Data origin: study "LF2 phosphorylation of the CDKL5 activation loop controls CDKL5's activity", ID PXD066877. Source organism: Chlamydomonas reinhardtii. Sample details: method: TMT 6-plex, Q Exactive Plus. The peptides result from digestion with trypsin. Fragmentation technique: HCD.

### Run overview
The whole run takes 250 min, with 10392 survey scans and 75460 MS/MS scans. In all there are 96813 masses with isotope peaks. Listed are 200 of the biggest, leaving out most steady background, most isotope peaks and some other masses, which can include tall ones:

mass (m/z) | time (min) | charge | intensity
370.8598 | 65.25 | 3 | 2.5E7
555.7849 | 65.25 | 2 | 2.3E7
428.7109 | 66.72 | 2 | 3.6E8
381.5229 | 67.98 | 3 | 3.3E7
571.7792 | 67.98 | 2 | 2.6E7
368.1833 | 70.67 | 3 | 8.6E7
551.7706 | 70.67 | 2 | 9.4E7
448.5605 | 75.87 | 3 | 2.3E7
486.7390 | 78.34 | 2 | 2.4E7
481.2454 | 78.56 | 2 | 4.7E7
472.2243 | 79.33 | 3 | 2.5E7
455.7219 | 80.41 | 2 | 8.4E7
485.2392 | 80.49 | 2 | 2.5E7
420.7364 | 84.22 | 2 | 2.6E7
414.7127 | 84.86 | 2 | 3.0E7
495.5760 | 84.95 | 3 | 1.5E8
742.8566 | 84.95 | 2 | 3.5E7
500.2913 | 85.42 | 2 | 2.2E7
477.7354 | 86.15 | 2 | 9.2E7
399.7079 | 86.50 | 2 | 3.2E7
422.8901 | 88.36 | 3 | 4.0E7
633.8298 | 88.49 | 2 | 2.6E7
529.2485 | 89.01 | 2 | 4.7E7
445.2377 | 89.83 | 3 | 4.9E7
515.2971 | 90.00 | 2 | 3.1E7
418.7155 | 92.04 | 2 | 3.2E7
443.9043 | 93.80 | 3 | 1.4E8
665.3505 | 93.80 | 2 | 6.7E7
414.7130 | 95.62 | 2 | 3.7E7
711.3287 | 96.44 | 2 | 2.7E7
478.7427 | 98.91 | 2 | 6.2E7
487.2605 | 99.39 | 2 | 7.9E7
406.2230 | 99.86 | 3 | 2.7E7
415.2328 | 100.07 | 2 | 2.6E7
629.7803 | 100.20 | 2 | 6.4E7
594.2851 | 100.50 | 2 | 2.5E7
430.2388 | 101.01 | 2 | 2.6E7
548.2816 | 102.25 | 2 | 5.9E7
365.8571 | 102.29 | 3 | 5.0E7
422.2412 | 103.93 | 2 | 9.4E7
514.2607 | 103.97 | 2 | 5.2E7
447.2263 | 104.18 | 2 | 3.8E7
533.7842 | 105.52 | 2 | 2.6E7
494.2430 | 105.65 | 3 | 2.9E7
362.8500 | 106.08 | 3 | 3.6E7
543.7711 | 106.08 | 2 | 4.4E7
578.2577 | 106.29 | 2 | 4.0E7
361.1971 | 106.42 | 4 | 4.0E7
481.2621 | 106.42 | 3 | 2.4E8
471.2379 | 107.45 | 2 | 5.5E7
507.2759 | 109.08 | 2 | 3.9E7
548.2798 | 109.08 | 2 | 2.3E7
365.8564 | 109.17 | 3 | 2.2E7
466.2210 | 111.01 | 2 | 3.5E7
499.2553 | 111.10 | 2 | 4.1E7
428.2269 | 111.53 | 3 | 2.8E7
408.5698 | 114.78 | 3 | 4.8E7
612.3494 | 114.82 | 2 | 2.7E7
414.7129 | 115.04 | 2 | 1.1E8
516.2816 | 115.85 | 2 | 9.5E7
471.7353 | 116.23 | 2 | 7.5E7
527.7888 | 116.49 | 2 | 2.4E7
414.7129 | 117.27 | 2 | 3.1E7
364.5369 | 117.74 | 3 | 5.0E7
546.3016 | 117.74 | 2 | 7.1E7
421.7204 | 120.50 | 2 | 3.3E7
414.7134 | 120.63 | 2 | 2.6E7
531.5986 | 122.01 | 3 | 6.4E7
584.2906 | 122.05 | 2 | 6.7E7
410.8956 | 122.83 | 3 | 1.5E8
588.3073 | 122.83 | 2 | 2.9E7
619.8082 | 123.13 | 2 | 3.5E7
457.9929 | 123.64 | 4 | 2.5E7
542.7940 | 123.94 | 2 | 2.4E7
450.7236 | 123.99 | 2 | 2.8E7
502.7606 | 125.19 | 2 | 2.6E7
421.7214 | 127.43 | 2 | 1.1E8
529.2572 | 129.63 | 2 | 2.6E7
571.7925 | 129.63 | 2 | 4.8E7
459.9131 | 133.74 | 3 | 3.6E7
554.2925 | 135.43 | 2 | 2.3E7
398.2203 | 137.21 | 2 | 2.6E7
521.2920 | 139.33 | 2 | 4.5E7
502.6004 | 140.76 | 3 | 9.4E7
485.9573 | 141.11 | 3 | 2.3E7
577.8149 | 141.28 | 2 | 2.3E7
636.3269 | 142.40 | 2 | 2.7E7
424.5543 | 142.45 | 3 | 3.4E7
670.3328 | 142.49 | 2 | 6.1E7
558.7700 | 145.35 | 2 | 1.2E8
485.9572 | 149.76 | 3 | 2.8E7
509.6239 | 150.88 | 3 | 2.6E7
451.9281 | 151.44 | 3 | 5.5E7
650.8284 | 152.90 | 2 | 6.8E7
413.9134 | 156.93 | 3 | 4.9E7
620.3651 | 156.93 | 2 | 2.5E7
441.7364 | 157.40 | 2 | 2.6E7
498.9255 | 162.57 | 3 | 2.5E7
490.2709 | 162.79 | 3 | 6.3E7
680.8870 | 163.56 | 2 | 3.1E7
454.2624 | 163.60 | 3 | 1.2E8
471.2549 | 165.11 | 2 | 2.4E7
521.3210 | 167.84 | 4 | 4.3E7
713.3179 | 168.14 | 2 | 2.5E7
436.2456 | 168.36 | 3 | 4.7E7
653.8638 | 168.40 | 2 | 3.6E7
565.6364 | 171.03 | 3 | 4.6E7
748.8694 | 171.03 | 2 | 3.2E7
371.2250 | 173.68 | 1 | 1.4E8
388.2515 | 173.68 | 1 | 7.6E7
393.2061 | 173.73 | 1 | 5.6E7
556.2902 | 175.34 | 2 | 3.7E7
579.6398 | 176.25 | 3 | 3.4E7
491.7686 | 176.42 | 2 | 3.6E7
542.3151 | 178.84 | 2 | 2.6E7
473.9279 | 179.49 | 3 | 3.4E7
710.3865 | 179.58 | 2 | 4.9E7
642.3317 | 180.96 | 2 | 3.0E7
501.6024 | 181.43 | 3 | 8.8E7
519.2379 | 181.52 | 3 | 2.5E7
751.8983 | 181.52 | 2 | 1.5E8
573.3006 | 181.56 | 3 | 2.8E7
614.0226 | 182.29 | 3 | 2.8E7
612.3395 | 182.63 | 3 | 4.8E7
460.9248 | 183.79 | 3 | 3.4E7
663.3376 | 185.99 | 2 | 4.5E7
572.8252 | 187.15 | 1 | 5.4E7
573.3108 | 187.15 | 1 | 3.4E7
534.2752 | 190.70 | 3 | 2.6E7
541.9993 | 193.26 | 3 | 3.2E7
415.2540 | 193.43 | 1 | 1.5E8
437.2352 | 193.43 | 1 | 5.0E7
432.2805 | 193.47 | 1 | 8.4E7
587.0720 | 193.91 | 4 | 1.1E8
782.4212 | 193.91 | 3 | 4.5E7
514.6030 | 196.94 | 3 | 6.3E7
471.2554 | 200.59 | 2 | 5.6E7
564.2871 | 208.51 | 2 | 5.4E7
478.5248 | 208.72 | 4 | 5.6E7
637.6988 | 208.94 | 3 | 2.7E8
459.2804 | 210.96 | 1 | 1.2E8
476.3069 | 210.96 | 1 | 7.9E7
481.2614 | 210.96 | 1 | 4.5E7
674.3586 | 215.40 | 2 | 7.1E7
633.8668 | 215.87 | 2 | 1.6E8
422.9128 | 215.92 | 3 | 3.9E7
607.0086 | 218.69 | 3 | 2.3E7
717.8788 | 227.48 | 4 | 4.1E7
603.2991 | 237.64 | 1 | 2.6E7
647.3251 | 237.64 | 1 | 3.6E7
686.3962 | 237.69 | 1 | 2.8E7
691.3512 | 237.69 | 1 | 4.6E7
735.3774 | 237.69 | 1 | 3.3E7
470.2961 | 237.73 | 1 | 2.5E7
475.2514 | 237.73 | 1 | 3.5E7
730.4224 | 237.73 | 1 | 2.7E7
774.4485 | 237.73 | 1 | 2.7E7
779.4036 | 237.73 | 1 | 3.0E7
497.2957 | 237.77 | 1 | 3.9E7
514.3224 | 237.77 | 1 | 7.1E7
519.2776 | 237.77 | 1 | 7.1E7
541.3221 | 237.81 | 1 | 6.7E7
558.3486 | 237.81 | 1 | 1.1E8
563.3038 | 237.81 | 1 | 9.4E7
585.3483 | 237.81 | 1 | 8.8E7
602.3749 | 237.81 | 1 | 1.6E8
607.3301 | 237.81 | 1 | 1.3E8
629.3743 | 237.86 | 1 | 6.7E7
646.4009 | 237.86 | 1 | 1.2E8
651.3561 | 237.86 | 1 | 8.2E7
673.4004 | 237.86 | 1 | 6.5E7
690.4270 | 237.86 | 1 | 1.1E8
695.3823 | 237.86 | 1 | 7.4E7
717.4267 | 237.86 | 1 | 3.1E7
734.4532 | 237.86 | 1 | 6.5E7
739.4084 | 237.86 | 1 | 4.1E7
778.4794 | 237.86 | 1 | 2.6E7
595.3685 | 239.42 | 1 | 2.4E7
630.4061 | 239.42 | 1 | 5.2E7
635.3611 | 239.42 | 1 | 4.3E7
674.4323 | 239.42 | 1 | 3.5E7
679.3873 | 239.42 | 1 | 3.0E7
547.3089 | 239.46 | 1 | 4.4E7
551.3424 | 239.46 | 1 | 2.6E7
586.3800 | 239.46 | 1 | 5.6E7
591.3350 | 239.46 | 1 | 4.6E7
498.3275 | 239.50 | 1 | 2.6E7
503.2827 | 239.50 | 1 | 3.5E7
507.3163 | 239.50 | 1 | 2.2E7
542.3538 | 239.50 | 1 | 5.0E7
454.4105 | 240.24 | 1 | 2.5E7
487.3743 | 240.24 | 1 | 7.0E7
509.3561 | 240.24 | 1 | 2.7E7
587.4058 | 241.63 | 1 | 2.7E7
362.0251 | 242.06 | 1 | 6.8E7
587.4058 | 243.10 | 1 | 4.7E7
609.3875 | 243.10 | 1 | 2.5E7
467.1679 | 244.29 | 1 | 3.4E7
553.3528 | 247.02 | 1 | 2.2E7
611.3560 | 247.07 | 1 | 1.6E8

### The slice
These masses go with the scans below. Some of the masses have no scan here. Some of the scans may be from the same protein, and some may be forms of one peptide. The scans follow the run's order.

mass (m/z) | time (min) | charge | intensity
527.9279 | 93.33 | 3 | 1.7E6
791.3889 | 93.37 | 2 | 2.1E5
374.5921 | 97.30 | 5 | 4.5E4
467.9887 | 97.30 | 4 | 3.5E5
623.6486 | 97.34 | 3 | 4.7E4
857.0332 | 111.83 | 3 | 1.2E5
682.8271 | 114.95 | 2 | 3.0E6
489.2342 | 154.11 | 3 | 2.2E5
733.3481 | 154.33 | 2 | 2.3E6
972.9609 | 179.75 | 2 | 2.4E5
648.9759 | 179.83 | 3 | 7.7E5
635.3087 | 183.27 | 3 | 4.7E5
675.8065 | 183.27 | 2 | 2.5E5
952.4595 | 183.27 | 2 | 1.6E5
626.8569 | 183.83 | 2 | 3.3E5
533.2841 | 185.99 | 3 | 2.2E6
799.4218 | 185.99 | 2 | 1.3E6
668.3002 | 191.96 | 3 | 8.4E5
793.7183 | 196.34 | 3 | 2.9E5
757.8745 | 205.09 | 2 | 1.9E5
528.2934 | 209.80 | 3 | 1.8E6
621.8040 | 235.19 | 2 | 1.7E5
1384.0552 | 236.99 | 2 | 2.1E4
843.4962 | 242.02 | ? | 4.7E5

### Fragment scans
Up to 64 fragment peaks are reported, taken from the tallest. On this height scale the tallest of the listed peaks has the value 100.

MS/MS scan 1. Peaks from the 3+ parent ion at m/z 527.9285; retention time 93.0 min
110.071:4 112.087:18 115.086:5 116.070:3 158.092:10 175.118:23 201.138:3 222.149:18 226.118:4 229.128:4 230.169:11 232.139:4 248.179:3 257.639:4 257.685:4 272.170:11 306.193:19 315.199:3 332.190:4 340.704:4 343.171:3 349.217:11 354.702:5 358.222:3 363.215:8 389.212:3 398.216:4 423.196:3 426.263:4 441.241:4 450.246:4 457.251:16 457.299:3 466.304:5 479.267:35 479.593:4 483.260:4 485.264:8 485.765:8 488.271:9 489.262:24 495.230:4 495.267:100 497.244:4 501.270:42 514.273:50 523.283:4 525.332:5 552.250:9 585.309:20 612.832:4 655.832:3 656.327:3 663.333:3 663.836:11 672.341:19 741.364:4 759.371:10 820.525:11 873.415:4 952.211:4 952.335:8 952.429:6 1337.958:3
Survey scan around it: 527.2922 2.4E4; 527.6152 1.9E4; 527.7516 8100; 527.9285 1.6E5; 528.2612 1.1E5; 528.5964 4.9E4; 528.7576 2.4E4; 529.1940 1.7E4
Ions assigned: 112.087: imm. R-NH3, 158.092: y1-NH3, 175.118: y1, 222.149: b2++, 226.118: int. PQ, 229.128: y4++, 230.169: cleaved tag, 232.139: y2, 257.639: y5++, 306.193: b4-H3PO4++, 343.171: y3-NH3, 363.215: b5-H3PO4++, 426.263: b2-NH3, 450.246: b7-H3PO4++, 457.251: y4, 485.765: b8-H3PO4++, 495.267: parent-H3PO4+++, 497.244: y5-NH3, 514.273: y5, 525.332: b3-NH3, 585.309: y6, 672.341: y7, 741.364: y8-H2O, 759.371: y8, 873.415: y9
Ranking:
1. [TMT6plex]-GRVS[Phospho]NSSAGPQGR, probability 99%
From: Presenilin (CHLRE_02g078858v5, A0A2K3E0E4)

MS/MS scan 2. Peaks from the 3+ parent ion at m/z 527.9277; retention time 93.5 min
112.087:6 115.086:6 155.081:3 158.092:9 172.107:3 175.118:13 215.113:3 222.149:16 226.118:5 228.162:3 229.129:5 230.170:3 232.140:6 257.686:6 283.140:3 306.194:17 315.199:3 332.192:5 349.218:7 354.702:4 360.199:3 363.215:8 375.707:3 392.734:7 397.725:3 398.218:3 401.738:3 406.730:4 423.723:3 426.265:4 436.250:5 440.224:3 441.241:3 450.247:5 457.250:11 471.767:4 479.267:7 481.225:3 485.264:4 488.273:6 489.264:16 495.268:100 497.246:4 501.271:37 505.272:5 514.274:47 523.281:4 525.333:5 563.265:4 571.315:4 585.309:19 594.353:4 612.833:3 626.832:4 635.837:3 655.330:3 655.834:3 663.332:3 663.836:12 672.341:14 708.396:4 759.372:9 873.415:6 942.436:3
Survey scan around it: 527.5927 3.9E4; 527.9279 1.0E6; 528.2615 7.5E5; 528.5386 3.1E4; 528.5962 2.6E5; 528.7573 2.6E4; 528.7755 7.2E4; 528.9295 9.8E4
Same precursor as scan 1. Recurring here: scan 1's y2, y4, y4++, y5, y6, y7, y8 and y9.
Ions assigned: 112.087: imm. R-NH3, 155.081: int. GP, 158.092: y1-NH3, 175.118: y1, 215.113: y2-NH3, 222.149: b2++, 226.118: int. PQ, 229.129: y4++, 230.170: cleaved tag, 232.140: y2, 283.140: int. GPQ, 306.194: b4-H3PO4++, 360.199: y3, 363.215: b5-H3PO4++, 406.730: b6-H3PO4++, 426.265: b2-NH3, 440.224: y4-NH3, 450.247: b7-H3PO4++, 457.250: y4, 495.268: parent-H3PO4+++, 497.246: y5-NH3, 514.274: y5, 525.333: b3-NH3, 563.265: b9++, 585.309: y6, 626.832: b11-H3PO4++, 672.341: y7, 759.372: y8, 873.415: y9, 942.436: y10-H3PO4
Ranking:
1. [TMT6plex]-GRVS[Phospho]NSSAGPQGR, probability 99%
From: Presenilin (CHLRE_02g078858v5, A0A2K3E0E4)

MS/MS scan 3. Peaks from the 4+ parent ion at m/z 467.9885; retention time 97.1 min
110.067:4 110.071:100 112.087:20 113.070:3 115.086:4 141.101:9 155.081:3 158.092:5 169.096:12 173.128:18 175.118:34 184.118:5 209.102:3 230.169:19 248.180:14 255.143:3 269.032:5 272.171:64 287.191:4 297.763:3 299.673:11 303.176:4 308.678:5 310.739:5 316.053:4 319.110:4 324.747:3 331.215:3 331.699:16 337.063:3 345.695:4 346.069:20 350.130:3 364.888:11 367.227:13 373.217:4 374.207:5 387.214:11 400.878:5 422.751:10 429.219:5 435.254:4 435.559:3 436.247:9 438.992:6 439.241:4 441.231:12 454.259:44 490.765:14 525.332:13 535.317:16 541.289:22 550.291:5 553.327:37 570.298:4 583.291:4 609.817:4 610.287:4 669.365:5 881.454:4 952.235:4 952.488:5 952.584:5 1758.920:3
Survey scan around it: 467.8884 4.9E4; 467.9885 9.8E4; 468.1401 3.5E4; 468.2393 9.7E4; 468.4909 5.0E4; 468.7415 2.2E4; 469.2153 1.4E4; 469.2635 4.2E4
Ions assigned: 110.071: imm. H, 112.087: imm. R-NH3, 155.081: int. GP, 158.092: y1-NH3, 175.118: y1, 184.118: b1++, 230.169: cleaved tag, 255.143: y2-NH3, 272.171: y2, 299.673: y5-H3PO4++, 345.695: b4++, 367.227: b1, 387.214: b5-H2O++, 436.247: b2-H2O, 441.231: y8-H3PO4++, 454.259: b2, 490.765: y9-H3PO4++, 525.332: a3, 535.317: b3-H2O, 541.289: y10-H3PO4++, 553.327: b3, 609.817: y11-H3PO4++, 881.454: y8-H3PO4
Ranking:
1. [TMT6plex]-HSVHTVGPETRS[Phospho]PR, probability 95%
From: VIT domain-containing protein (CHLRE_06g297800v5, A0A2K3DQQ3)

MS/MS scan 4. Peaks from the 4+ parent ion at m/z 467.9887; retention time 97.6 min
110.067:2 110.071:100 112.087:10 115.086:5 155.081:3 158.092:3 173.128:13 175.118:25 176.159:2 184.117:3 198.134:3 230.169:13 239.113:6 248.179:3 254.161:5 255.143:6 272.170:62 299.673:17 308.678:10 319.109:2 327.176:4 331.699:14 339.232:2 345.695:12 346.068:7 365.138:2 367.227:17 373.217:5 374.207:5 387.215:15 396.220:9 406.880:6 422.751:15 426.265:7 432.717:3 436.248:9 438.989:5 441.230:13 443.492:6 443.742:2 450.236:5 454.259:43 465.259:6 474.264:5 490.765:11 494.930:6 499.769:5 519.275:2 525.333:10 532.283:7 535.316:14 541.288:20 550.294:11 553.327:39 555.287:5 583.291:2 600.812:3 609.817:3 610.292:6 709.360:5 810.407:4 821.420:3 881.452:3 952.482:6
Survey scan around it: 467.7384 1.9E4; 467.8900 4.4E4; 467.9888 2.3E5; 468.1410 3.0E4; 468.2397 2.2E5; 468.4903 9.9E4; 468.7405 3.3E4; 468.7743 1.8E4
The same precursor as scan 3. Recurring here: scan 3's b1, b1++, b2, b3, b4++, y1 and y2.
Ions assigned: 110.071: imm. H, 112.087: imm. R-NH3, 155.081: int. GP, 158.092: y1-NH3, 175.118: y1, 184.117: b1++, 230.169: cleaved tag, 239.113: int. HT, 254.161: y2-H2O, 255.143: y2-NH3, 272.170: y2, 299.673: y5-H3PO4++, 339.232: a1, 345.695: b4++, 367.227: b1, 387.215: b5-H2O++, 396.220: b5++, 426.265: a2, 436.248: b2-H2O, 441.230: y8-H3PO4++, 443.492: parent-H3PO4++++, 443.742: parent-H3PO4++++ isotope, 454.259: b2, 465.259: b7-H2O++, 474.264: b7++, 490.765: y9-H3PO4++, 525.333: a3, 535.316: b3-H2O, 541.288: y10-H3PO4++, 553.327: b3, 609.817: y11-H3PO4++, 881.452: y8-H3PO4
Ranking:
1. [TMT6plex]-HSVHTVGPETRS[Phospho]PR, probability 95%
From: VIT domain-containing protein (CHLRE_06g297800v5, A0A2K3DQQ3)

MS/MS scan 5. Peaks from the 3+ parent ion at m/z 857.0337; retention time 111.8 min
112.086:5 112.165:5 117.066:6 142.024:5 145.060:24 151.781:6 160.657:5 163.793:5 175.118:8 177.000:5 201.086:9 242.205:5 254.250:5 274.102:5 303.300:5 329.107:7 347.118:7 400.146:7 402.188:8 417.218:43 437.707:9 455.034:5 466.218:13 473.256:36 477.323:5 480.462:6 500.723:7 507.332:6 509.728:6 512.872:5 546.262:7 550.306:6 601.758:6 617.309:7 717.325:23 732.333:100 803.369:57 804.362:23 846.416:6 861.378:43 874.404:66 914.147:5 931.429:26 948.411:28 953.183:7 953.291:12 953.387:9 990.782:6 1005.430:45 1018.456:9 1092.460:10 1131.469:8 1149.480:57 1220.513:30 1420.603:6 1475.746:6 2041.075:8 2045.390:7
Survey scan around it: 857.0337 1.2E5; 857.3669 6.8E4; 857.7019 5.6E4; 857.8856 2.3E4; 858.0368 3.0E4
Ions assigned: 112.086: imm. R-NH3, 117.066: int. SG-CO, 145.060: int. SG, 175.118: y1, 201.086: int. AE, 274.102: int. ADS, 347.118: int. GSSD, 417.218: y4, 473.256: b3, 546.262: y5, 617.309: b5, 717.325: y7, 732.333: b6, 803.369: b7, 804.362: y8, 846.416: a8, 861.378: y9, 874.404: b8, 931.429: b9, 948.411: y10, 1005.430: y11, 1018.456: b10, 1092.460: y12, 1131.469: y13-H2O, 1149.480: y13, 1220.513: b12, 1420.603: b14
Ranking:
1. [TMT6plex]-GADSGDAAGSSDAEGSGSGSGNEGGQR, probability 99%
From: VIT domain-containing protein (CHLRE_06g297800v5, A0A2K3DQQ3)

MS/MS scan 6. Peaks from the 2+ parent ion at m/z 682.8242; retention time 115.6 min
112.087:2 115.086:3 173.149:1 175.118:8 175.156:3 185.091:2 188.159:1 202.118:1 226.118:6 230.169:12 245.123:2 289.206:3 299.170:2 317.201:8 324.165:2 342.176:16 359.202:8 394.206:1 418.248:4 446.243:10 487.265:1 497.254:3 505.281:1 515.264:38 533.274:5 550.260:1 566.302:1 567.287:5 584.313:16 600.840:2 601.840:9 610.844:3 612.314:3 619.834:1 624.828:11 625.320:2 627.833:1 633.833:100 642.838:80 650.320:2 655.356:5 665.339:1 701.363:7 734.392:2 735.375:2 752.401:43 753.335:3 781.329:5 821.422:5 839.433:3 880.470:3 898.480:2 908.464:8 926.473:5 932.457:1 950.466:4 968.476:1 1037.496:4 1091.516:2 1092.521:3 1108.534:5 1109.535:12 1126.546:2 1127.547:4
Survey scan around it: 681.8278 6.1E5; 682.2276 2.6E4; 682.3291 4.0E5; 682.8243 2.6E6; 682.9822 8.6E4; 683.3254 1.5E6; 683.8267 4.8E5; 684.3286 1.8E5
Ions assigned: 112.087: imm. R-NH3, 175.118: y1, 185.091: int. PS, 226.118: int. PQ, 230.169: cleaved tag, 245.123: y2-NH3, 289.206: a1, 317.201: b1, 342.176: y3-NH3, 359.202: y3, 394.206: int. PAPQ, 418.248: a2, 446.243: b2, 487.265: y4, 515.264: b3-H3PO4, 566.302: y5-H2O, 567.287: y5-NH3, 584.313: y5, 612.314: b4-H3PO4, 633.833: parent-H3PO4++, 734.392: y7-H2O, 735.375: y7-NH3, 752.401: y7, 753.335: a5, 781.329: b5, 821.422: y8-H3PO4, 908.464: b7-H3PO4, 950.466: y9-H3PO4
Ranking:
1. [TMT6plex]-SES[Phospho]PAPQPSR, probability 99%
From: VIT domain-containing protein (CHLRE_06g297800v5, A0A2K3DQQ3)

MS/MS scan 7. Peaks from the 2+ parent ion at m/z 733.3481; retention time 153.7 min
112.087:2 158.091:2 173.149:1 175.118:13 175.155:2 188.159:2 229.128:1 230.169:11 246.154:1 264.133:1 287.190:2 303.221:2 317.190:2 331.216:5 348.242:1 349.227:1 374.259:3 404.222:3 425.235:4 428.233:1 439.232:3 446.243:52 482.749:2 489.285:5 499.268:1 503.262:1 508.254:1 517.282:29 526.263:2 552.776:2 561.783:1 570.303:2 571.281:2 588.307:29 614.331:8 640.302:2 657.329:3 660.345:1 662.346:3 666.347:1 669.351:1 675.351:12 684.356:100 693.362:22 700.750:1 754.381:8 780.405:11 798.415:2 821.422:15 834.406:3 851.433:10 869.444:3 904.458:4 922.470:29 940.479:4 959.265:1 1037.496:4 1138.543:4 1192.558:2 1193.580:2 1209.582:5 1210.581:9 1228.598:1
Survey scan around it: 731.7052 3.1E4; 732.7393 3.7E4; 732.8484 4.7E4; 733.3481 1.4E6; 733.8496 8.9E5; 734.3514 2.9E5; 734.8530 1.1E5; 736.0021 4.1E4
Ions assigned: 112.087: imm. R-NH3, 158.091: y1-NH3, 175.118: y1, 229.128: y2-NH3, 230.169: cleaved tag, 246.154: y2, 303.221: a1, 317.190: y3, 331.216: b1, 404.222: y4, 428.233: b2-H2O, 446.243: b2, 489.285: a3, 499.268: b3-H2O, 517.282: b3, 571.281: y6-NH3, 588.307: y6, 614.331: b4, 657.329: y7-H3PO4, 684.356: parent-H3PO4++, 754.381: y8-H3PO4, 780.405: b6-H3PO4, 851.433: y9-H3PO4, 922.470: y10-H3PO4, 1037.496: y11-H3PO4
Ranking:
1. [TMT6plex]-TDAPPS[Phospho]PSSAAR, probability 99%
From: VIT domain-containing protein (CHLRE_06g297800v5, A0A2K3DQQ3)

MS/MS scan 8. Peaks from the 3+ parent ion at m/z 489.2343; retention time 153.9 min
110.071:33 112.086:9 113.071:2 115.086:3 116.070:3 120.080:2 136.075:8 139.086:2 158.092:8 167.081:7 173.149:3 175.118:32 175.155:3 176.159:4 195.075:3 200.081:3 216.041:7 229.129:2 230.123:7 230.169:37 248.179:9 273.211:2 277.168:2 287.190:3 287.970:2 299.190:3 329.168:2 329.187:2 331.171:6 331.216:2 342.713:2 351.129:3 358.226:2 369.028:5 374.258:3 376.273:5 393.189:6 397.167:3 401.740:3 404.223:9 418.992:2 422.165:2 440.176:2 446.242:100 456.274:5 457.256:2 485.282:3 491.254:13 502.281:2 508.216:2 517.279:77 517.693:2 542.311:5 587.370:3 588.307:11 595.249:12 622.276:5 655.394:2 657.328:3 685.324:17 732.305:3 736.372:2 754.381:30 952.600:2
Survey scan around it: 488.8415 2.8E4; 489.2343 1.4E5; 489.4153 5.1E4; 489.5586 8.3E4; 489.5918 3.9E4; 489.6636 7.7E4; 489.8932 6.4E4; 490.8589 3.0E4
Same neutral mass as scan 7, at another charge and at about the same time. Shared peaks include scan 7's b1, b2, b3, y1, y4 and y6.
Ions assigned: 112.086: imm. R-NH3, 158.092: y1-NH3, 175.118: y1, 229.129: y2-NH3, 230.169: cleaved tag, 329.168: y7-H3PO4++, 331.216: b1, 404.223: y4, 446.242: b2, 491.254: y5, 517.279: b3, 588.307: y6, 657.328: y7-H3PO4, 754.381: y8-H3PO4
Ranking:
1. [TMT6plex]-TDAPPS[Phospho]PSSAAR, probability 99%
From: VIT domain-containing protein (CHLRE_06g297800v5, A0A2K3DQQ3)

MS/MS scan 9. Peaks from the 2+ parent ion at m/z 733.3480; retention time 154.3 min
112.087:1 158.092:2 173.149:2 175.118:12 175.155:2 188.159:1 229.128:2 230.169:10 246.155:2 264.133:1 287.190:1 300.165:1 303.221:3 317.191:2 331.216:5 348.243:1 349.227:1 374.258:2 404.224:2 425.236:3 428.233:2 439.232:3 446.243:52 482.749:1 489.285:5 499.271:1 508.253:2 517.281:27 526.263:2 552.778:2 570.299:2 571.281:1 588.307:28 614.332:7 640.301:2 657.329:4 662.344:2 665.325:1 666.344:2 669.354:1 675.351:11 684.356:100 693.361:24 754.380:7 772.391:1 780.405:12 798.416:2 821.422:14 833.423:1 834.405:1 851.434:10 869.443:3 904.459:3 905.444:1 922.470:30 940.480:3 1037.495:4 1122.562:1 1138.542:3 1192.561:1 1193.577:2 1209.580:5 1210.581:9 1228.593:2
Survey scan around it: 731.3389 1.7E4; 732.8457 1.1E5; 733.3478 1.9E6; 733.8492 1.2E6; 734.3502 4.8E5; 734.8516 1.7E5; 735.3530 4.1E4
Same precursor as scan 7. Shared peaks include scan 7's b2, b3, b4, y1, y2, y3, y4 and y6.
Ions assigned: 112.087: imm. R-NH3, 158.092: y1-NH3, 175.118: y1, 229.128: y2-NH3, 230.169: cleaved tag, 246.155: y2, 300.165: y3-NH3, 303.221: a1, 317.191: y3, 331.216: b1, 404.224: y4, 428.233: b2-H2O, 446.243: b2, 489.285: a3, 499.271: b3-H2O, 517.281: b3, 570.299: y6-H2O, 571.281: y6-NH3, 588.307: y6, 614.332: b4, 657.329: y7-H3PO4, 684.356: parent-H3PO4++, 754.380: y8-H3PO4, 780.405: b6-H3PO4, 851.434: y9-H3PO4, 922.470: y10-H3PO4, 1037.495: y11-H3PO4, 1122.562: b10-H3PO4
Ranking:
1. [TMT6plex]-TDAPPS[Phospho]PSSAAR, probability 99%
From: VIT domain-containing protein (CHLRE_06g297800v5, A0A2K3DQQ3)

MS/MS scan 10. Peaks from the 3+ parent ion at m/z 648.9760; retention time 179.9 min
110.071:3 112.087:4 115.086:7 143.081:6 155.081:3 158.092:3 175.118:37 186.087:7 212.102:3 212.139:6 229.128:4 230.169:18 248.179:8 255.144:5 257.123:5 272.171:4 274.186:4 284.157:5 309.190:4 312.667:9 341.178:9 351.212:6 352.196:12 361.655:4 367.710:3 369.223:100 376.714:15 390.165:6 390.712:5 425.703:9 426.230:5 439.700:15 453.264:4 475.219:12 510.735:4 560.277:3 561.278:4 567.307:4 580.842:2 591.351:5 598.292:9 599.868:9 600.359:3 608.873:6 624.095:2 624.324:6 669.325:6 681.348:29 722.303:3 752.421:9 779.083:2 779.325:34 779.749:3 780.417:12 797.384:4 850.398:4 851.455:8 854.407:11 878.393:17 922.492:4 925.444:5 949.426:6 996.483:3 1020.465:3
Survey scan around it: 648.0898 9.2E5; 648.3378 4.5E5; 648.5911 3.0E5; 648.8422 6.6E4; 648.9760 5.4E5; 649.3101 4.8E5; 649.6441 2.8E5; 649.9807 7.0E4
Ions assigned: 112.087: imm. R-NH3, 115.086: int. AA-CO, 143.081: int. AA, 158.092: y1-NH3, 175.118: y1, 186.087: int. AGG, 230.169: cleaved tag, 255.144: y2-NH3, 257.123: int. AAGG, 272.171: y2, 351.212: y3-H2O, 352.196: y3-NH3, 369.223: y3, 453.264: b3-H3PO4, 567.307: b5-H3PO4, 598.292: y6, 624.324: b6-H3PO4, 669.325: y7, 681.348: b7-H3PO4, 722.303: b6, 779.325: b7, 780.417: b8-H3PO4, 797.384: y9, 850.398: a8, 851.455: b9-H3PO4, 854.407: y10, 878.393: b8, 922.492: b10-H3PO4, 925.444: y11, 949.426: b9, 996.483: y12, 1020.465: b10
Ranking:
1. [TMT6plex]-GPS[Phospho]GGGGVAAAGGAAGGDPPR, probability 99%
From: Presenilin (CHLRE_02g078858v5, A0A2K3E0E4)

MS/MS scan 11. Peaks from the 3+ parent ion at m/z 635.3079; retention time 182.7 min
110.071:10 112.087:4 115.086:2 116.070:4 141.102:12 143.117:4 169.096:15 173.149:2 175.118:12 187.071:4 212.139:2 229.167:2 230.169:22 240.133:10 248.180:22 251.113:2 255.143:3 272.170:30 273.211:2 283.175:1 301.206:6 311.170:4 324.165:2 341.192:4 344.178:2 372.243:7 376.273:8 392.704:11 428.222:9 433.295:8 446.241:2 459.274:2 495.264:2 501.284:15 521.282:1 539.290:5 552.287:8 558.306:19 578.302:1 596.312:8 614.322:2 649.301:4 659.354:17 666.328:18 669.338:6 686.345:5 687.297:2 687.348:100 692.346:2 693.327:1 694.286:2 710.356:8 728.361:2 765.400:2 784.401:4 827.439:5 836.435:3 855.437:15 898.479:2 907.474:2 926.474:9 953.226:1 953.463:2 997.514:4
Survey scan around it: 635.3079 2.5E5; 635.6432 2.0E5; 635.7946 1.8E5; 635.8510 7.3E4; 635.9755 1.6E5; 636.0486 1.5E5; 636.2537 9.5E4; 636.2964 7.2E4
Ions assigned: 112.087: imm. R-NH3, 141.102: int. PA-CO, 169.096: int. PA, 175.118: y1, 187.071: int. EG, 230.169: cleaved tag, 240.133: int. PAA, 255.143: y2-NH3, 272.170: y2, 273.211: a1, 301.206: b1, 311.170: int. PAAA, 341.192: y3-H3PO4, 372.243: b2, 501.284: b3, 539.290: y5-H3PO4, 558.306: b4, 596.312: y6-H3PO4, 659.354: a5, 669.338: b5-H2O, 687.348: b5, 694.286: y6, 710.356: y7-H3PO4, 784.401: b6, 827.439: a7, 855.437: b7, 898.479: a8, 926.474: b8, 997.514: b9
Ranking:
1. [TMT6plex]-AAEGEPAAAVNGPTS[Phospho]PR, probability 98%
From: VIT domain-containing protein (CHLRE_06g297800v5, A0A2K3DQQ3)

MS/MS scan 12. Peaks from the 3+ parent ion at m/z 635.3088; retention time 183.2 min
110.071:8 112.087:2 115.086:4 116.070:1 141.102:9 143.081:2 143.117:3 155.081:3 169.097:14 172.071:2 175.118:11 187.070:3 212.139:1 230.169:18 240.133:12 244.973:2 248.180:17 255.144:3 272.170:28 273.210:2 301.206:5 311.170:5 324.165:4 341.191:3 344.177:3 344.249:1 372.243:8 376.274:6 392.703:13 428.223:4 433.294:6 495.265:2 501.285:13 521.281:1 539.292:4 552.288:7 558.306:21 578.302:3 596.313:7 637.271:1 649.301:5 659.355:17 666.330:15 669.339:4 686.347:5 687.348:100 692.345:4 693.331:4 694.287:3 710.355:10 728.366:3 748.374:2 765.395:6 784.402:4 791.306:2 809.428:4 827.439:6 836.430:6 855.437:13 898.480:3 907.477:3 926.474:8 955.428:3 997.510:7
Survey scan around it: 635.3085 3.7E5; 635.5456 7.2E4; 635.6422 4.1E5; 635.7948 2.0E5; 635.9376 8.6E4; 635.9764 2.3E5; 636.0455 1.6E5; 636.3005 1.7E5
Same precursor as scan 11. The peaks in common include that scan's b5, b6, b7, b8, b9, y1, y2 and y6.
Ions assigned: 112.087: imm. R-NH3, 115.086: int. AA-CO, 141.102: int. PA-CO, 143.081: int. AA, 155.081: int. GP, 169.097: int. PA, 172.071: int. NG, 175.118: y1, 187.070: int. EG, 230.169: cleaved tag, 240.133: int. PAA, 255.144: y2-NH3, 272.170: y2, 273.210: a1, 301.206: b1, 311.170: int. PAAA, 341.191: y3-H3PO4, 344.249: a2, 372.243: b2, 501.285: b3, 539.292: y5-H3PO4, 558.306: b4, 596.313: y6-H3PO4, 637.271: y5, 659.355: a5, 669.339: b5-H2O, 687.348: b5, 694.287: y6, 710.355: y7-H3PO4, 784.402: b6, 791.306: y7-NH3, 809.428: y8-H3PO4, 827.439: a7, 855.437: b7, 898.480: a8, 926.474: b8, 997.510: b9
Ranking:
1. [TMT6plex]-AAEGEPAAAVNGPTS[Phospho]PR, probability 95%
From: VIT domain-containing protein (CHLRE_06g297800v5, A0A2K3DQQ3)

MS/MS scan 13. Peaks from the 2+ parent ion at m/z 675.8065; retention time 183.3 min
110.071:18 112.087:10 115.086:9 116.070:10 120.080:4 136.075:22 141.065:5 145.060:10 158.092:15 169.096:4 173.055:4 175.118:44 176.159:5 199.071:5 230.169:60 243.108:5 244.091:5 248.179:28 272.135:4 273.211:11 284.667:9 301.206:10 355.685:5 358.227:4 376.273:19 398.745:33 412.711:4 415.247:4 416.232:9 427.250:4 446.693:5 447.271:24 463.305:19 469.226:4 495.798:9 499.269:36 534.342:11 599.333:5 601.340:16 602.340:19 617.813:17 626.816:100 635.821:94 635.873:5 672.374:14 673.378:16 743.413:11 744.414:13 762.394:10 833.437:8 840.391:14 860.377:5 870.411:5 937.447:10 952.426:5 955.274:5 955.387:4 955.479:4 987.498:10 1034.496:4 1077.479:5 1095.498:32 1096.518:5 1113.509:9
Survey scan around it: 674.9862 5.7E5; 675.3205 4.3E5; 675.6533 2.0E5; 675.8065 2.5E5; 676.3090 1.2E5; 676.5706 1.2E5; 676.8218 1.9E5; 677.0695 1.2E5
Ions assigned: 112.087: imm. R-NH3, 136.075: imm. Y, 158.092: y1-NH3, 175.118: y1, 230.169: cleaved tag, 272.135: y3-NH3, 273.211: a1, 301.206: b1, 358.227: b2, 427.250: b3-H3PO4, 599.333: b5-H3PO4, 626.816: parent-H3PO4++, 762.394: b6-H3PO4, 833.437: b7-H3PO4, 860.377: b6, 952.426: y10-H3PO4
Ranking:
1. [TMT6plex]-AGS[Phospho]TAYAMGGR, probability 70%
2. [TMT6plex]-AGST[Phospho]AYAMGGR, probability 25%
Positional isomers that this scan does not fully resolve.
From: PH domain-containing protein (CHLRE_16g653700v5, A0A2K3CT15)

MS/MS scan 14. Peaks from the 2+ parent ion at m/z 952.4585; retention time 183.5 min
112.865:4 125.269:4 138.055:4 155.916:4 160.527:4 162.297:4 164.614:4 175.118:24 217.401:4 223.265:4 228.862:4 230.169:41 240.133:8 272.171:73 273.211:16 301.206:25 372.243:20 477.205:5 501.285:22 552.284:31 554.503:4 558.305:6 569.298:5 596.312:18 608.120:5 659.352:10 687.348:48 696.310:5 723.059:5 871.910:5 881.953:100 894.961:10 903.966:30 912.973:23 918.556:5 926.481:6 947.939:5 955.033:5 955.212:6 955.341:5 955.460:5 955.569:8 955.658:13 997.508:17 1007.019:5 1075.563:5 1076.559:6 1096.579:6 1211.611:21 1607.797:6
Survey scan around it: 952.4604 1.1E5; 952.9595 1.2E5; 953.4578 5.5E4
Same neutral mass as scan 11, at another charge. Recurring here: that scan's b2, b3, b4, b5, b8, b9, y1 and y2.
Ions assigned: 175.118: y1, 230.169: cleaved tag, 240.133: int. PAA, 272.171: y2, 273.211: a1, 301.206: b1, 372.243: b2, 501.285: b3, 558.305: b4, 596.312: y6-H3PO4, 659.352: a5, 687.348: b5, 926.481: b8, 997.508: b9, 1096.579: b10
Ranking:
1. [TMT6plex]-AAEGEPAAAVNGPTS[Phospho]PR, probability 90%
2. [TMT6plex]-AAEGEPAAAVNGPT[Phospho]SPR, probability 5%
Positional isomers that this scan does not fully resolve.
From: VIT domain-containing protein (CHLRE_06g297800v5, A0A2K3DQQ3)

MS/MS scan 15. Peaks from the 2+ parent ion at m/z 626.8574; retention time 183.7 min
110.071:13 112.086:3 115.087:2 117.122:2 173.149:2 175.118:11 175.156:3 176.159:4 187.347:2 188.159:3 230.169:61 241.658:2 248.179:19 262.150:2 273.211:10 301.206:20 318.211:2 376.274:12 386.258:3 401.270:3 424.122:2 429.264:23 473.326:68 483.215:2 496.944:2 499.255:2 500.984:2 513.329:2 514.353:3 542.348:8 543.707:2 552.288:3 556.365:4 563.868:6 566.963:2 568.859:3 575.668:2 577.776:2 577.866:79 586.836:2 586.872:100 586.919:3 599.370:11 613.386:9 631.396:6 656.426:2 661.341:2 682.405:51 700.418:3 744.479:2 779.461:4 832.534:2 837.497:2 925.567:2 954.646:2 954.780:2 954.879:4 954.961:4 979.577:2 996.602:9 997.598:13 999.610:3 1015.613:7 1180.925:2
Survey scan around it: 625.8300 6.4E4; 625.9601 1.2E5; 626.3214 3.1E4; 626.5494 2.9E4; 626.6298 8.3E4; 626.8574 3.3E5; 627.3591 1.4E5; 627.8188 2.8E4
Ions assigned: 230.169: cleaved tag, 273.211: a1, 301.206: b1, 376.274: y1, 401.270: a2, 429.264: b2, 473.326: y2, 514.353: a3, 542.348: b3, 556.365: y3-H3PO4, 577.866: parent-H3PO4++, 599.370: b4, 613.386: y4-H3PO4, 682.405: b5-H3PO4, 779.461: b6-H3PO4
Ranking:
1. [TMT6plex]-AQLGT[Phospho]PK[TMT6plex], probability 99%
From: VIT domain-containing protein (CHLRE_06g297800v5, A0A2K3DQQ3)

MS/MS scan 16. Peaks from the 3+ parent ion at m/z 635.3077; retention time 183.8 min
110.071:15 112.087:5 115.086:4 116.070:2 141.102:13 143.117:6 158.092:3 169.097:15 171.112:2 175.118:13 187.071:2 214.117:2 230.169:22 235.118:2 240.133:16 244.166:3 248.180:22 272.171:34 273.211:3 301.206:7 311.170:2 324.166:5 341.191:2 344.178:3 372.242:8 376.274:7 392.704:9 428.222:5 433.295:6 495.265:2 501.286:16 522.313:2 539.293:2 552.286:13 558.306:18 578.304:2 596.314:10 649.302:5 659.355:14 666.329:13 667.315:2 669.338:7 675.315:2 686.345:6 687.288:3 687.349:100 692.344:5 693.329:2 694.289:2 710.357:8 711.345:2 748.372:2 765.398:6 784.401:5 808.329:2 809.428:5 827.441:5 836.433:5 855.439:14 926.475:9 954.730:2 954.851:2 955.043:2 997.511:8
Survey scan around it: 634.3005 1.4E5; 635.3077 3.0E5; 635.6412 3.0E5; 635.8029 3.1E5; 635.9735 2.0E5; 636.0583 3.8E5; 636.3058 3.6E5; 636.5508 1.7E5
The same precursor as scan 11. The peaks in common include that scan's b5, b6, b7, b8, b9, y1, y2 and y6.
Ions assigned: 112.087: imm. R-NH3, 141.102: int. PA-CO, 143.117: int. AV-CO, 158.092: y1-NH3, 169.097: int. PA, 171.112: int. AV, 175.118: y1, 187.071: int. EG, 214.117: int. VN, 230.169: cleaved tag, 240.133: int. PAA, 272.171: y2, 273.211: a1, 301.206: b1, 311.170: int. PAAA, 341.191: y3-H3PO4, 372.242: b2, 501.286: b3, 539.293: y5-H3PO4, 558.306: b4, 596.314: y6-H3PO4, 659.355: a5, 669.338: b5-H2O, 687.349: b5, 694.289: y6, 710.357: y7-H3PO4, 784.401: b6, 808.329: y7, 809.428: y8-H3PO4, 827.441: a7, 855.439: b7, 926.475: b8, 997.511: b9
Ranking:
1. [TMT6plex]-AAEGEPAAAVNGPTS[Phospho]PR, probability 95%
From: VIT domain-containing protein (CHLRE_06g297800v5, A0A2K3DQQ3)

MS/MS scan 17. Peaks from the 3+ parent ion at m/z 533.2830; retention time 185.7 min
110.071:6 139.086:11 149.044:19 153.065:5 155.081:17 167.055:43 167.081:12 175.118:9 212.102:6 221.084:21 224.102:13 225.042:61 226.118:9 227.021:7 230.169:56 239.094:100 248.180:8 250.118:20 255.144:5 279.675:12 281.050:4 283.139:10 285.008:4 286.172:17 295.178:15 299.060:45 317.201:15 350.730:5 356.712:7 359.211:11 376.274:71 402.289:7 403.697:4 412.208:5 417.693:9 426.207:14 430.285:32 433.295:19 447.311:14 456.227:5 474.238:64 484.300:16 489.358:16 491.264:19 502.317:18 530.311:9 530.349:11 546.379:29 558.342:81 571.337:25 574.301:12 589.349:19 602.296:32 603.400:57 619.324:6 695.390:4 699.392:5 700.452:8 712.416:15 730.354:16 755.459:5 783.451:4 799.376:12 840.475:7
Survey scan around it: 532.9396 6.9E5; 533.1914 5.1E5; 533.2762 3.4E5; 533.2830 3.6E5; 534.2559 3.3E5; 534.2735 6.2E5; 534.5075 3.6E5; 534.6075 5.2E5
Ions assigned: 226.118: int. PGA, 230.169: cleaved tag, 283.139: int. QPG, 295.178: y4-H3PO4++, 317.201: b1, 376.274: y1, 402.289: a2, 430.285: b2, 433.295: y2, 502.317: y3-H3PO4, 530.349: a3, 558.342: b3, 589.349: y4-H3PO4, 695.390: b5-NH3, 712.416: b5, 755.459: a6, 783.451: b6, 840.475: b7
Ranking:
1. [TMT6plex]-SLQPGAGASS[Phospho]GK[TMT6plex], probability 85%
2. [TMT6plex]-SLQPGAGAS[Phospho]SGK[TMT6plex], probability 10%
Positional isomers that this scan does not fully resolve.
From: Presenilin (CHLRE_02g078858v5, A0A2K3E0E4)

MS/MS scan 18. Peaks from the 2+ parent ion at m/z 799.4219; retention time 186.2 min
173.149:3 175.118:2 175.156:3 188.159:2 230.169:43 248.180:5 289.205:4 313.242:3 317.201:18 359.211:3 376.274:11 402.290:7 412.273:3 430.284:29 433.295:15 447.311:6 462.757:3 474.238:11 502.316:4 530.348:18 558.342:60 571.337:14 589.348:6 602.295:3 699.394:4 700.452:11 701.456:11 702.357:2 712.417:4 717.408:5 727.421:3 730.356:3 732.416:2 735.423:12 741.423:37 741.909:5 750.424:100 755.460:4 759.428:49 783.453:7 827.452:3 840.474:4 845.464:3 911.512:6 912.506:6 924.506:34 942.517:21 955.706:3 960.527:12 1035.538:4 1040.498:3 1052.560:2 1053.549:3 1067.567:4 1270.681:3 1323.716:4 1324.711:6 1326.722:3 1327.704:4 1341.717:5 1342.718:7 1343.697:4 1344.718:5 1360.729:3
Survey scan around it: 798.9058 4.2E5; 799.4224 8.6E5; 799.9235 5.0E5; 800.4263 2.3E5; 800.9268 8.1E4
The same neutral mass as scan 17, at another charge. Recurring here: that scan's b1, b2, b3, b5, b6, b7, y1 and y2.
Ions assigned: 230.169: cleaved tag, 289.205: a1, 317.201: b1, 359.211: y6-H3PO4++, 376.274: y1, 402.290: a2, 412.273: b2-H2O, 430.284: b2, 433.295: y2, 502.316: y3-H3PO4, 530.348: a3, 558.342: b3, 589.348: y4-H3PO4, 712.417: b5, 717.408: y6-H3PO4, 750.424: parent-H3PO4++, 755.460: a6, 783.453: b6, 840.474: b7, 845.464: y8-H3PO4, 911.512: b8, 942.517: y9-H3PO4, 1040.498: y9, 1067.567: b10-H3PO4
Ranking:
1. [TMT6plex]-SLQPGAGASS[Phospho]GK[TMT6plex], probability 75%
2. [TMT6plex]-SLQPGAGAS[Phospho]SGK[TMT6plex], probability 25%
Positional isomers that this scan does not fully resolve.
From: Presenilin (CHLRE_02g078858v5, A0A2K3E0E4)

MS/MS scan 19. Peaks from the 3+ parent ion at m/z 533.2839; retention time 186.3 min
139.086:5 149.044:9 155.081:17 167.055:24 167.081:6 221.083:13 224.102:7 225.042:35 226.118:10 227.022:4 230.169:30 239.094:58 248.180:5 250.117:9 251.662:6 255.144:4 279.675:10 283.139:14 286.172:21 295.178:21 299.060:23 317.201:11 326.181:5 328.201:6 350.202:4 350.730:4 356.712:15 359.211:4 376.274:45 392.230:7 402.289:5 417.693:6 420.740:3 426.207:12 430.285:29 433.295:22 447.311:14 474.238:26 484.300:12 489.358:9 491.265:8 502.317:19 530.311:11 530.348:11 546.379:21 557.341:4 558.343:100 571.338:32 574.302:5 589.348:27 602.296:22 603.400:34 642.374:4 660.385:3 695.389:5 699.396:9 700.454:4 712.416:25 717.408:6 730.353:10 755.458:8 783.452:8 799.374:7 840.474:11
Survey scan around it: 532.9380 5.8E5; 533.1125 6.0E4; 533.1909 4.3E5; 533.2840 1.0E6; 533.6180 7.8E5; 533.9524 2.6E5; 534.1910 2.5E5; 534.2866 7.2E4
The same precursor as scan 17. Recurring here: that scan's b1, b2, b3, b5, b6, b7, y1 and y2.
Ions assigned: 226.118: int. PGA, 230.169: cleaved tag, 251.662: y3-H3PO4++, 283.139: int. QPG, 295.178: y4-H3PO4++, 317.201: b1, 359.211: y6-H3PO4++, 376.274: y1, 402.289: a2, 430.285: b2, 433.295: y2, 502.317: y3-H3PO4, 530.348: a3, 558.343: b3, 589.348: y4-H3PO4, 660.385: y5-H3PO4, 695.389: b5-NH3, 712.416: b5, 717.408: y6-H3PO4, 755.458: a6, 783.452: b6, 840.474: b7
Ranking:
1. [TMT6plex]-SLQPGAGASS[Phospho]GK[TMT6plex], probability 95%
From: Presenilin (CHLRE_02g078858v5, A0A2K3E0E4)

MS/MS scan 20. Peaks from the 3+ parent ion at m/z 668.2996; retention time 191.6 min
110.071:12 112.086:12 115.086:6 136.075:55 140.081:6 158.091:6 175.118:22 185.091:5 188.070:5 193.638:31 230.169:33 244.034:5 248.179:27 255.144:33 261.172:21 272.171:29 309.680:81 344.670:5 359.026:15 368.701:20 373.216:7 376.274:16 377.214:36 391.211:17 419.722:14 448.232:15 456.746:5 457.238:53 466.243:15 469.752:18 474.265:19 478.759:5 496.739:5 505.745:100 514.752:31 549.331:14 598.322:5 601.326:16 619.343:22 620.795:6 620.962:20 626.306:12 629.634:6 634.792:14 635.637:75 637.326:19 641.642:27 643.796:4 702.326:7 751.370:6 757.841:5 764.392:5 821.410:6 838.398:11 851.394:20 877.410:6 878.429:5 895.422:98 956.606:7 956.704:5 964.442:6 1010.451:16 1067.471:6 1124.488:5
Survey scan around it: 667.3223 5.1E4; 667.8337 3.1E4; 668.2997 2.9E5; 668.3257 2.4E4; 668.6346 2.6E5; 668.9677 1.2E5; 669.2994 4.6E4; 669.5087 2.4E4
Ions assigned: 112.086: imm. R-NH3, 136.075: imm. Y, 158.091: y1-NH3, 175.118: y1, 193.638: b1++, 230.169: cleaved tag, 255.144: y2-NH3, 272.171: y2, 309.680: b3-H3PO4++, 373.216: y3, 391.211: b4-H3PO4++, 419.722: b5-H3PO4++, 448.232: b6-H3PO4++, 457.238: y4-NH3, 474.265: y4, 505.745: b7-H3PO4++, 549.331: b2, 634.792: b10-H3PO4++, 635.637: parent-H3PO4+++, 637.326: y5, 751.370: y6, 838.398: y7, 877.410: y8-H2O, 895.422: y8, 1010.451: y9, 1067.471: y10, 1124.488: y11
Ranking:
1. [TMT6plex]-RYS[Phospho]YGGN[Deamidated]GSNYTTPR, probability 90%
From: VIT domain-containing protein (CHLRE_06g297800v5, A0A2K3DQQ3)

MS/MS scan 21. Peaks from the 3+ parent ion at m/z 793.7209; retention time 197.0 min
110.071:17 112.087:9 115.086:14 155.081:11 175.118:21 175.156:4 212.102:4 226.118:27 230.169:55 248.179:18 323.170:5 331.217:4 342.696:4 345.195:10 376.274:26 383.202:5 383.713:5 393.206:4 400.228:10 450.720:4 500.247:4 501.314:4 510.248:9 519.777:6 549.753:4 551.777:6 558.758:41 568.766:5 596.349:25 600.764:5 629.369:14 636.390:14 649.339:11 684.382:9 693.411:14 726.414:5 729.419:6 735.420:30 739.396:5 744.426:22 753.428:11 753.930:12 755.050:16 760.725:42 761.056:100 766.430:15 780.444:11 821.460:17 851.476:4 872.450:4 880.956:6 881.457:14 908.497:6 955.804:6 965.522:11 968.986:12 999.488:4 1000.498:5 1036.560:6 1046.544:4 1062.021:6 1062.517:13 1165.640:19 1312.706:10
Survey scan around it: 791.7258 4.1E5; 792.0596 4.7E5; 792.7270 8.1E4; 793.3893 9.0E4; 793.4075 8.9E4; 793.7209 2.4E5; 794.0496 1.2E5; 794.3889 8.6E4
Ions assigned: 112.087: imm. R-NH3, 230.169: cleaved tag, 345.195: b1, 376.274: y1, 393.206: b6-H3PO4++, 450.720: b7-H3PO4++, 636.390: y3, 693.411: y4, 760.725: parent-H3PO4+++, 761.056: parent-H3PO4+++ isotope, 780.444: y5, 851.476: y6, 908.497: y7, 1165.640: y10
Ranking:
1. [TMT6plex]-DT[Phospho]GGSRDTNGSLGASGPYK[TMT6plex] picked at isotope +1, probability 90%
From: Uncharacterized protein (CHLRE_08g375050v5, A8IZF3)

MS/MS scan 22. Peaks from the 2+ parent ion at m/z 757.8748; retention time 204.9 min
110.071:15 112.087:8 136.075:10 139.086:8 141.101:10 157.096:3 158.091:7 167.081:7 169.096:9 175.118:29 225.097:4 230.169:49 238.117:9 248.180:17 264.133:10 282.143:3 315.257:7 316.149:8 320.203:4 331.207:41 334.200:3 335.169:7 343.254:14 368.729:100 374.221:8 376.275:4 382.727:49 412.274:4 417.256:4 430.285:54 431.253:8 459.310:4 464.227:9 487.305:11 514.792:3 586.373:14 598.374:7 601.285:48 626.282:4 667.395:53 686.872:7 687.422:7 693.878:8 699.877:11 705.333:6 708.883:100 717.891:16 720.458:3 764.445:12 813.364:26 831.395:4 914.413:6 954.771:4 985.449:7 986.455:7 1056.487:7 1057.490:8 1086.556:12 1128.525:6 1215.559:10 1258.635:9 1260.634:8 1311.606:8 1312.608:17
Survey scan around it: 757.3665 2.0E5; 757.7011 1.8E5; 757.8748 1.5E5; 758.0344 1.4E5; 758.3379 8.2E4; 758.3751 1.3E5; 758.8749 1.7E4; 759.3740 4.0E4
Ions assigned: 112.087: imm. R-NH3, 158.091: y1-NH3, 175.118: y1, 230.169: cleaved tag, 331.207: y3, 374.221: b2, 459.310: a3, 487.305: b3, 586.373: b4, 687.422: b5, 708.883: parent-H3PO4++, 831.395: y9-H3PO4, 1086.556: b10-H3PO4
Ranking:
1. [TMT6plex]-SGLVTGS[Phospho]GTDGVR, probability 65%
2. [TMT6plex]-SGLVTGSGT[Phospho]DGVR, probability 20%
3. [TMT6plex]-SGLVT[Phospho]GSGTDGVR, probability 10%
Positional isomers that this scan does not fully resolve.
From: VIT domain-containing protein (CHLRE_06g297800v5, A0A2K3DQQ3)

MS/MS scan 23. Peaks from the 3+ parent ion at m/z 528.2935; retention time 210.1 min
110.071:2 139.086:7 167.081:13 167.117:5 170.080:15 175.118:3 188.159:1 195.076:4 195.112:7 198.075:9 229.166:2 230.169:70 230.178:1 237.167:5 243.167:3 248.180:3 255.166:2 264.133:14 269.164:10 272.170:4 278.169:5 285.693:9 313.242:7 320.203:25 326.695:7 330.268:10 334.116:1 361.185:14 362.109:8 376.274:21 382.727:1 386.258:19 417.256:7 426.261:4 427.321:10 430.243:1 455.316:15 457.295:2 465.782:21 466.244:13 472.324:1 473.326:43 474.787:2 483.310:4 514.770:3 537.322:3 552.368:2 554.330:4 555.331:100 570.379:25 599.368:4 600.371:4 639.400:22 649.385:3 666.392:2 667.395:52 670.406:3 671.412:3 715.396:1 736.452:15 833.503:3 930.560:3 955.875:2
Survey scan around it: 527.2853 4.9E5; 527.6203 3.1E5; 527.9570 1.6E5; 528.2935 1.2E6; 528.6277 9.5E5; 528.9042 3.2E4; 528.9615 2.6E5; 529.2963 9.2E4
Ions assigned: nothing assigned
Ranking: not identified

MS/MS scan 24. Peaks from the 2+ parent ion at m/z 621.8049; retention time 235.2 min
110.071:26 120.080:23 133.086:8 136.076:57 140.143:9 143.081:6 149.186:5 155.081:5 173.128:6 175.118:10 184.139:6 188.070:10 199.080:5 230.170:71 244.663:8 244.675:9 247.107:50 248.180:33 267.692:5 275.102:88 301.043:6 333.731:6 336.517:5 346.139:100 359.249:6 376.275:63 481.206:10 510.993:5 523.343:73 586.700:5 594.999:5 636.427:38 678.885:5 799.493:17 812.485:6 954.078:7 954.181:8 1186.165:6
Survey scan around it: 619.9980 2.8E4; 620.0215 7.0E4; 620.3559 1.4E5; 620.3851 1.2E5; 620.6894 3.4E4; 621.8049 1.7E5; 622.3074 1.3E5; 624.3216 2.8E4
Ions assigned: 120.080: imm. F, 136.076: imm. Y, 230.170: cleaved tag, 275.102: b2-H3PO4, 346.139: b3-H3PO4, 359.249: y1-NH3, 376.275: y1, 523.343: y2, 636.427: y3, 799.493: y4
Ranking:
1. [Acetyl]-S[Phospho]YAYLFK[TMT6plex], probability 99%
From: GTP-binding protein YPTC4 (YPTC4, Q39570)

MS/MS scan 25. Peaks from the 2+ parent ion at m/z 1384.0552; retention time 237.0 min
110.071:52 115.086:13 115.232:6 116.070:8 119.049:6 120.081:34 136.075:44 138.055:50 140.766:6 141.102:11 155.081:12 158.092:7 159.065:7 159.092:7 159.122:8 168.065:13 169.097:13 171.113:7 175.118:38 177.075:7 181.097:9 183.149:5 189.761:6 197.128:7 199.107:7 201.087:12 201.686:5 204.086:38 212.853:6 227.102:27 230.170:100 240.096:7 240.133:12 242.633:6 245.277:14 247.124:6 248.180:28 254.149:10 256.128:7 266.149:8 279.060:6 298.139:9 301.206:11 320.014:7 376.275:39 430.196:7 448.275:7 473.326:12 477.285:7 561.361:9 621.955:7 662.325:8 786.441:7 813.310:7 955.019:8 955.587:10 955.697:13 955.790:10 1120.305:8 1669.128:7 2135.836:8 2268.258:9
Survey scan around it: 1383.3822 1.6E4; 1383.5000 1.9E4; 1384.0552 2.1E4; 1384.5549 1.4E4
Ions assigned: nothing assigned
Ranking: none found

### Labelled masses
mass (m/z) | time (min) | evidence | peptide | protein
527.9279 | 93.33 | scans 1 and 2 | [TMT6plex]-GRVS[Phospho]NSSAGPQGR | Presenilin (A0A2K3E0E4)
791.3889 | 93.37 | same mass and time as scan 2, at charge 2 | [TMT6plex]-GRVS[Phospho]NSSAGPQGR | Presenilin (A0A2K3E0E4)
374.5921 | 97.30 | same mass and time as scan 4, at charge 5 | [TMT6plex]-HSVHTVGPETRS[Phospho]PR | VIT domain-containing protein (A0A2K3DQQ3)
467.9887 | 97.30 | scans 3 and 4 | [TMT6plex]-HSVHTVGPETRS[Phospho]PR | VIT domain-containing protein (A0A2K3DQQ3)
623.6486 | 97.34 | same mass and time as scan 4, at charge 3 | [TMT6plex]-HSVHTVGPETRS[Phospho]PR | VIT domain-containing protein (A0A2K3DQQ3)
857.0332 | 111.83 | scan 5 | [TMT6plex]-GADSGDAAGSSDAEGSGSGSGNEGGQR | VIT domain-containing protein (A0A2K3DQQ3)
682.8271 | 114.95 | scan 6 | [TMT6plex]-SES[Phospho]PAPQPSR | VIT domain-containing protein (A0A2K3DQQ3)
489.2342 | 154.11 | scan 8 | [TMT6plex]-TDAPPS[Phospho]PSSAAR | VIT domain-containing protein (A0A2K3DQQ3)
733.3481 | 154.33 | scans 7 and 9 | [TMT6plex]-TDAPPS[Phospho]PSSAAR | VIT domain-containing protein (A0A2K3DQQ3)
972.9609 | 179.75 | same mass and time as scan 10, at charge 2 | [TMT6plex]-GPS[Phospho]GGGGVAAAGGAAGGDPPR | Presenilin (A0A2K3E0E4)
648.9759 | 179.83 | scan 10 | [TMT6plex]-GPS[Phospho]GGGGVAAAGGAAGGDPPR | Presenilin (A0A2K3E0E4)
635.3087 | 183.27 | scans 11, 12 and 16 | [TMT6plex]-AAEGEPAAAVNGPTS[Phospho]PR | VIT domain-containing protein (A0A2K3DQQ3)
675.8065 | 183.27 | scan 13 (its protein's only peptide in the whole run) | [TMT6plex]-AGS[Phospho]TAYAMGGR (site uncertain) | PH domain-containing protein (A0A2K3CT15) (rests on one peptide)
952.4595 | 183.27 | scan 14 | [TMT6plex]-AAEGEPAAAVNGPTS[Phospho]PR (site uncertain) | VIT domain-containing protein (A0A2K3DQQ3)
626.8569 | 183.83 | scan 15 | [TMT6plex]-AQLGT[Phospho]PK[TMT6plex] | VIT domain-containing protein (A0A2K3DQQ3)
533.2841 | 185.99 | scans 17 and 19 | [TMT6plex]-SLQPGAGASS[Phospho]GK[TMT6plex] | Presenilin (A0A2K3E0E4)
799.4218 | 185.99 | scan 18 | [TMT6plex]-SLQPGAGASS[Phospho]GK[TMT6plex] (site uncertain) | Presenilin (A0A2K3E0E4)
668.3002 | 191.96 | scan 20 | [TMT6plex]-RYS[Phospho]YGGN[Deamidated]GSNYTTPR | VIT domain-containing protein (A0A2K3DQQ3)
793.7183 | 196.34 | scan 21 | [TMT6plex]-DT[Phospho]GGSRDTNGSLGASGPYK[TMT6plex] picked at isotope +1 | Uncharacterized protein (A8IZF3)
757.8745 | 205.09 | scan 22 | [TMT6plex]-SGLVTGS[Phospho]GTDGVR (site uncertain) | VIT domain-containing protein (A0A2K3DQQ3)
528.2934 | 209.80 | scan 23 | unknown | -
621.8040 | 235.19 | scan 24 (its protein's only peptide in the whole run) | [Acetyl]-S[Phospho]YAYLFK[TMT6plex] | YPTC4 (rests on one peptide)
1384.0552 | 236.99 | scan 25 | unknown | -
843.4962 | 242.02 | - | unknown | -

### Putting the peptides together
- Scans 1, 2, 10, 17, 18 and 19: 3 peptides of Presenilin (CHLRE_02g078858v5, A0A2K3E0E4). These scans cover residues 499-511, 515-526 and 535-555 of its 724 residues.
- Scans 3, 4, 5, 6, 7, 8, 9, 11, 12, 14, 15, 16, 20 and 22: 8 peptides of VIT domain-containing protein (CHLRE_06g297800v5, A0A2K3DQQ3). These scans cover residues 31-42, 253-269, 307-333, 519-532, 1553-1567, 1721-1730, 1745-1757 and 2066-2072 of its 2699 residues.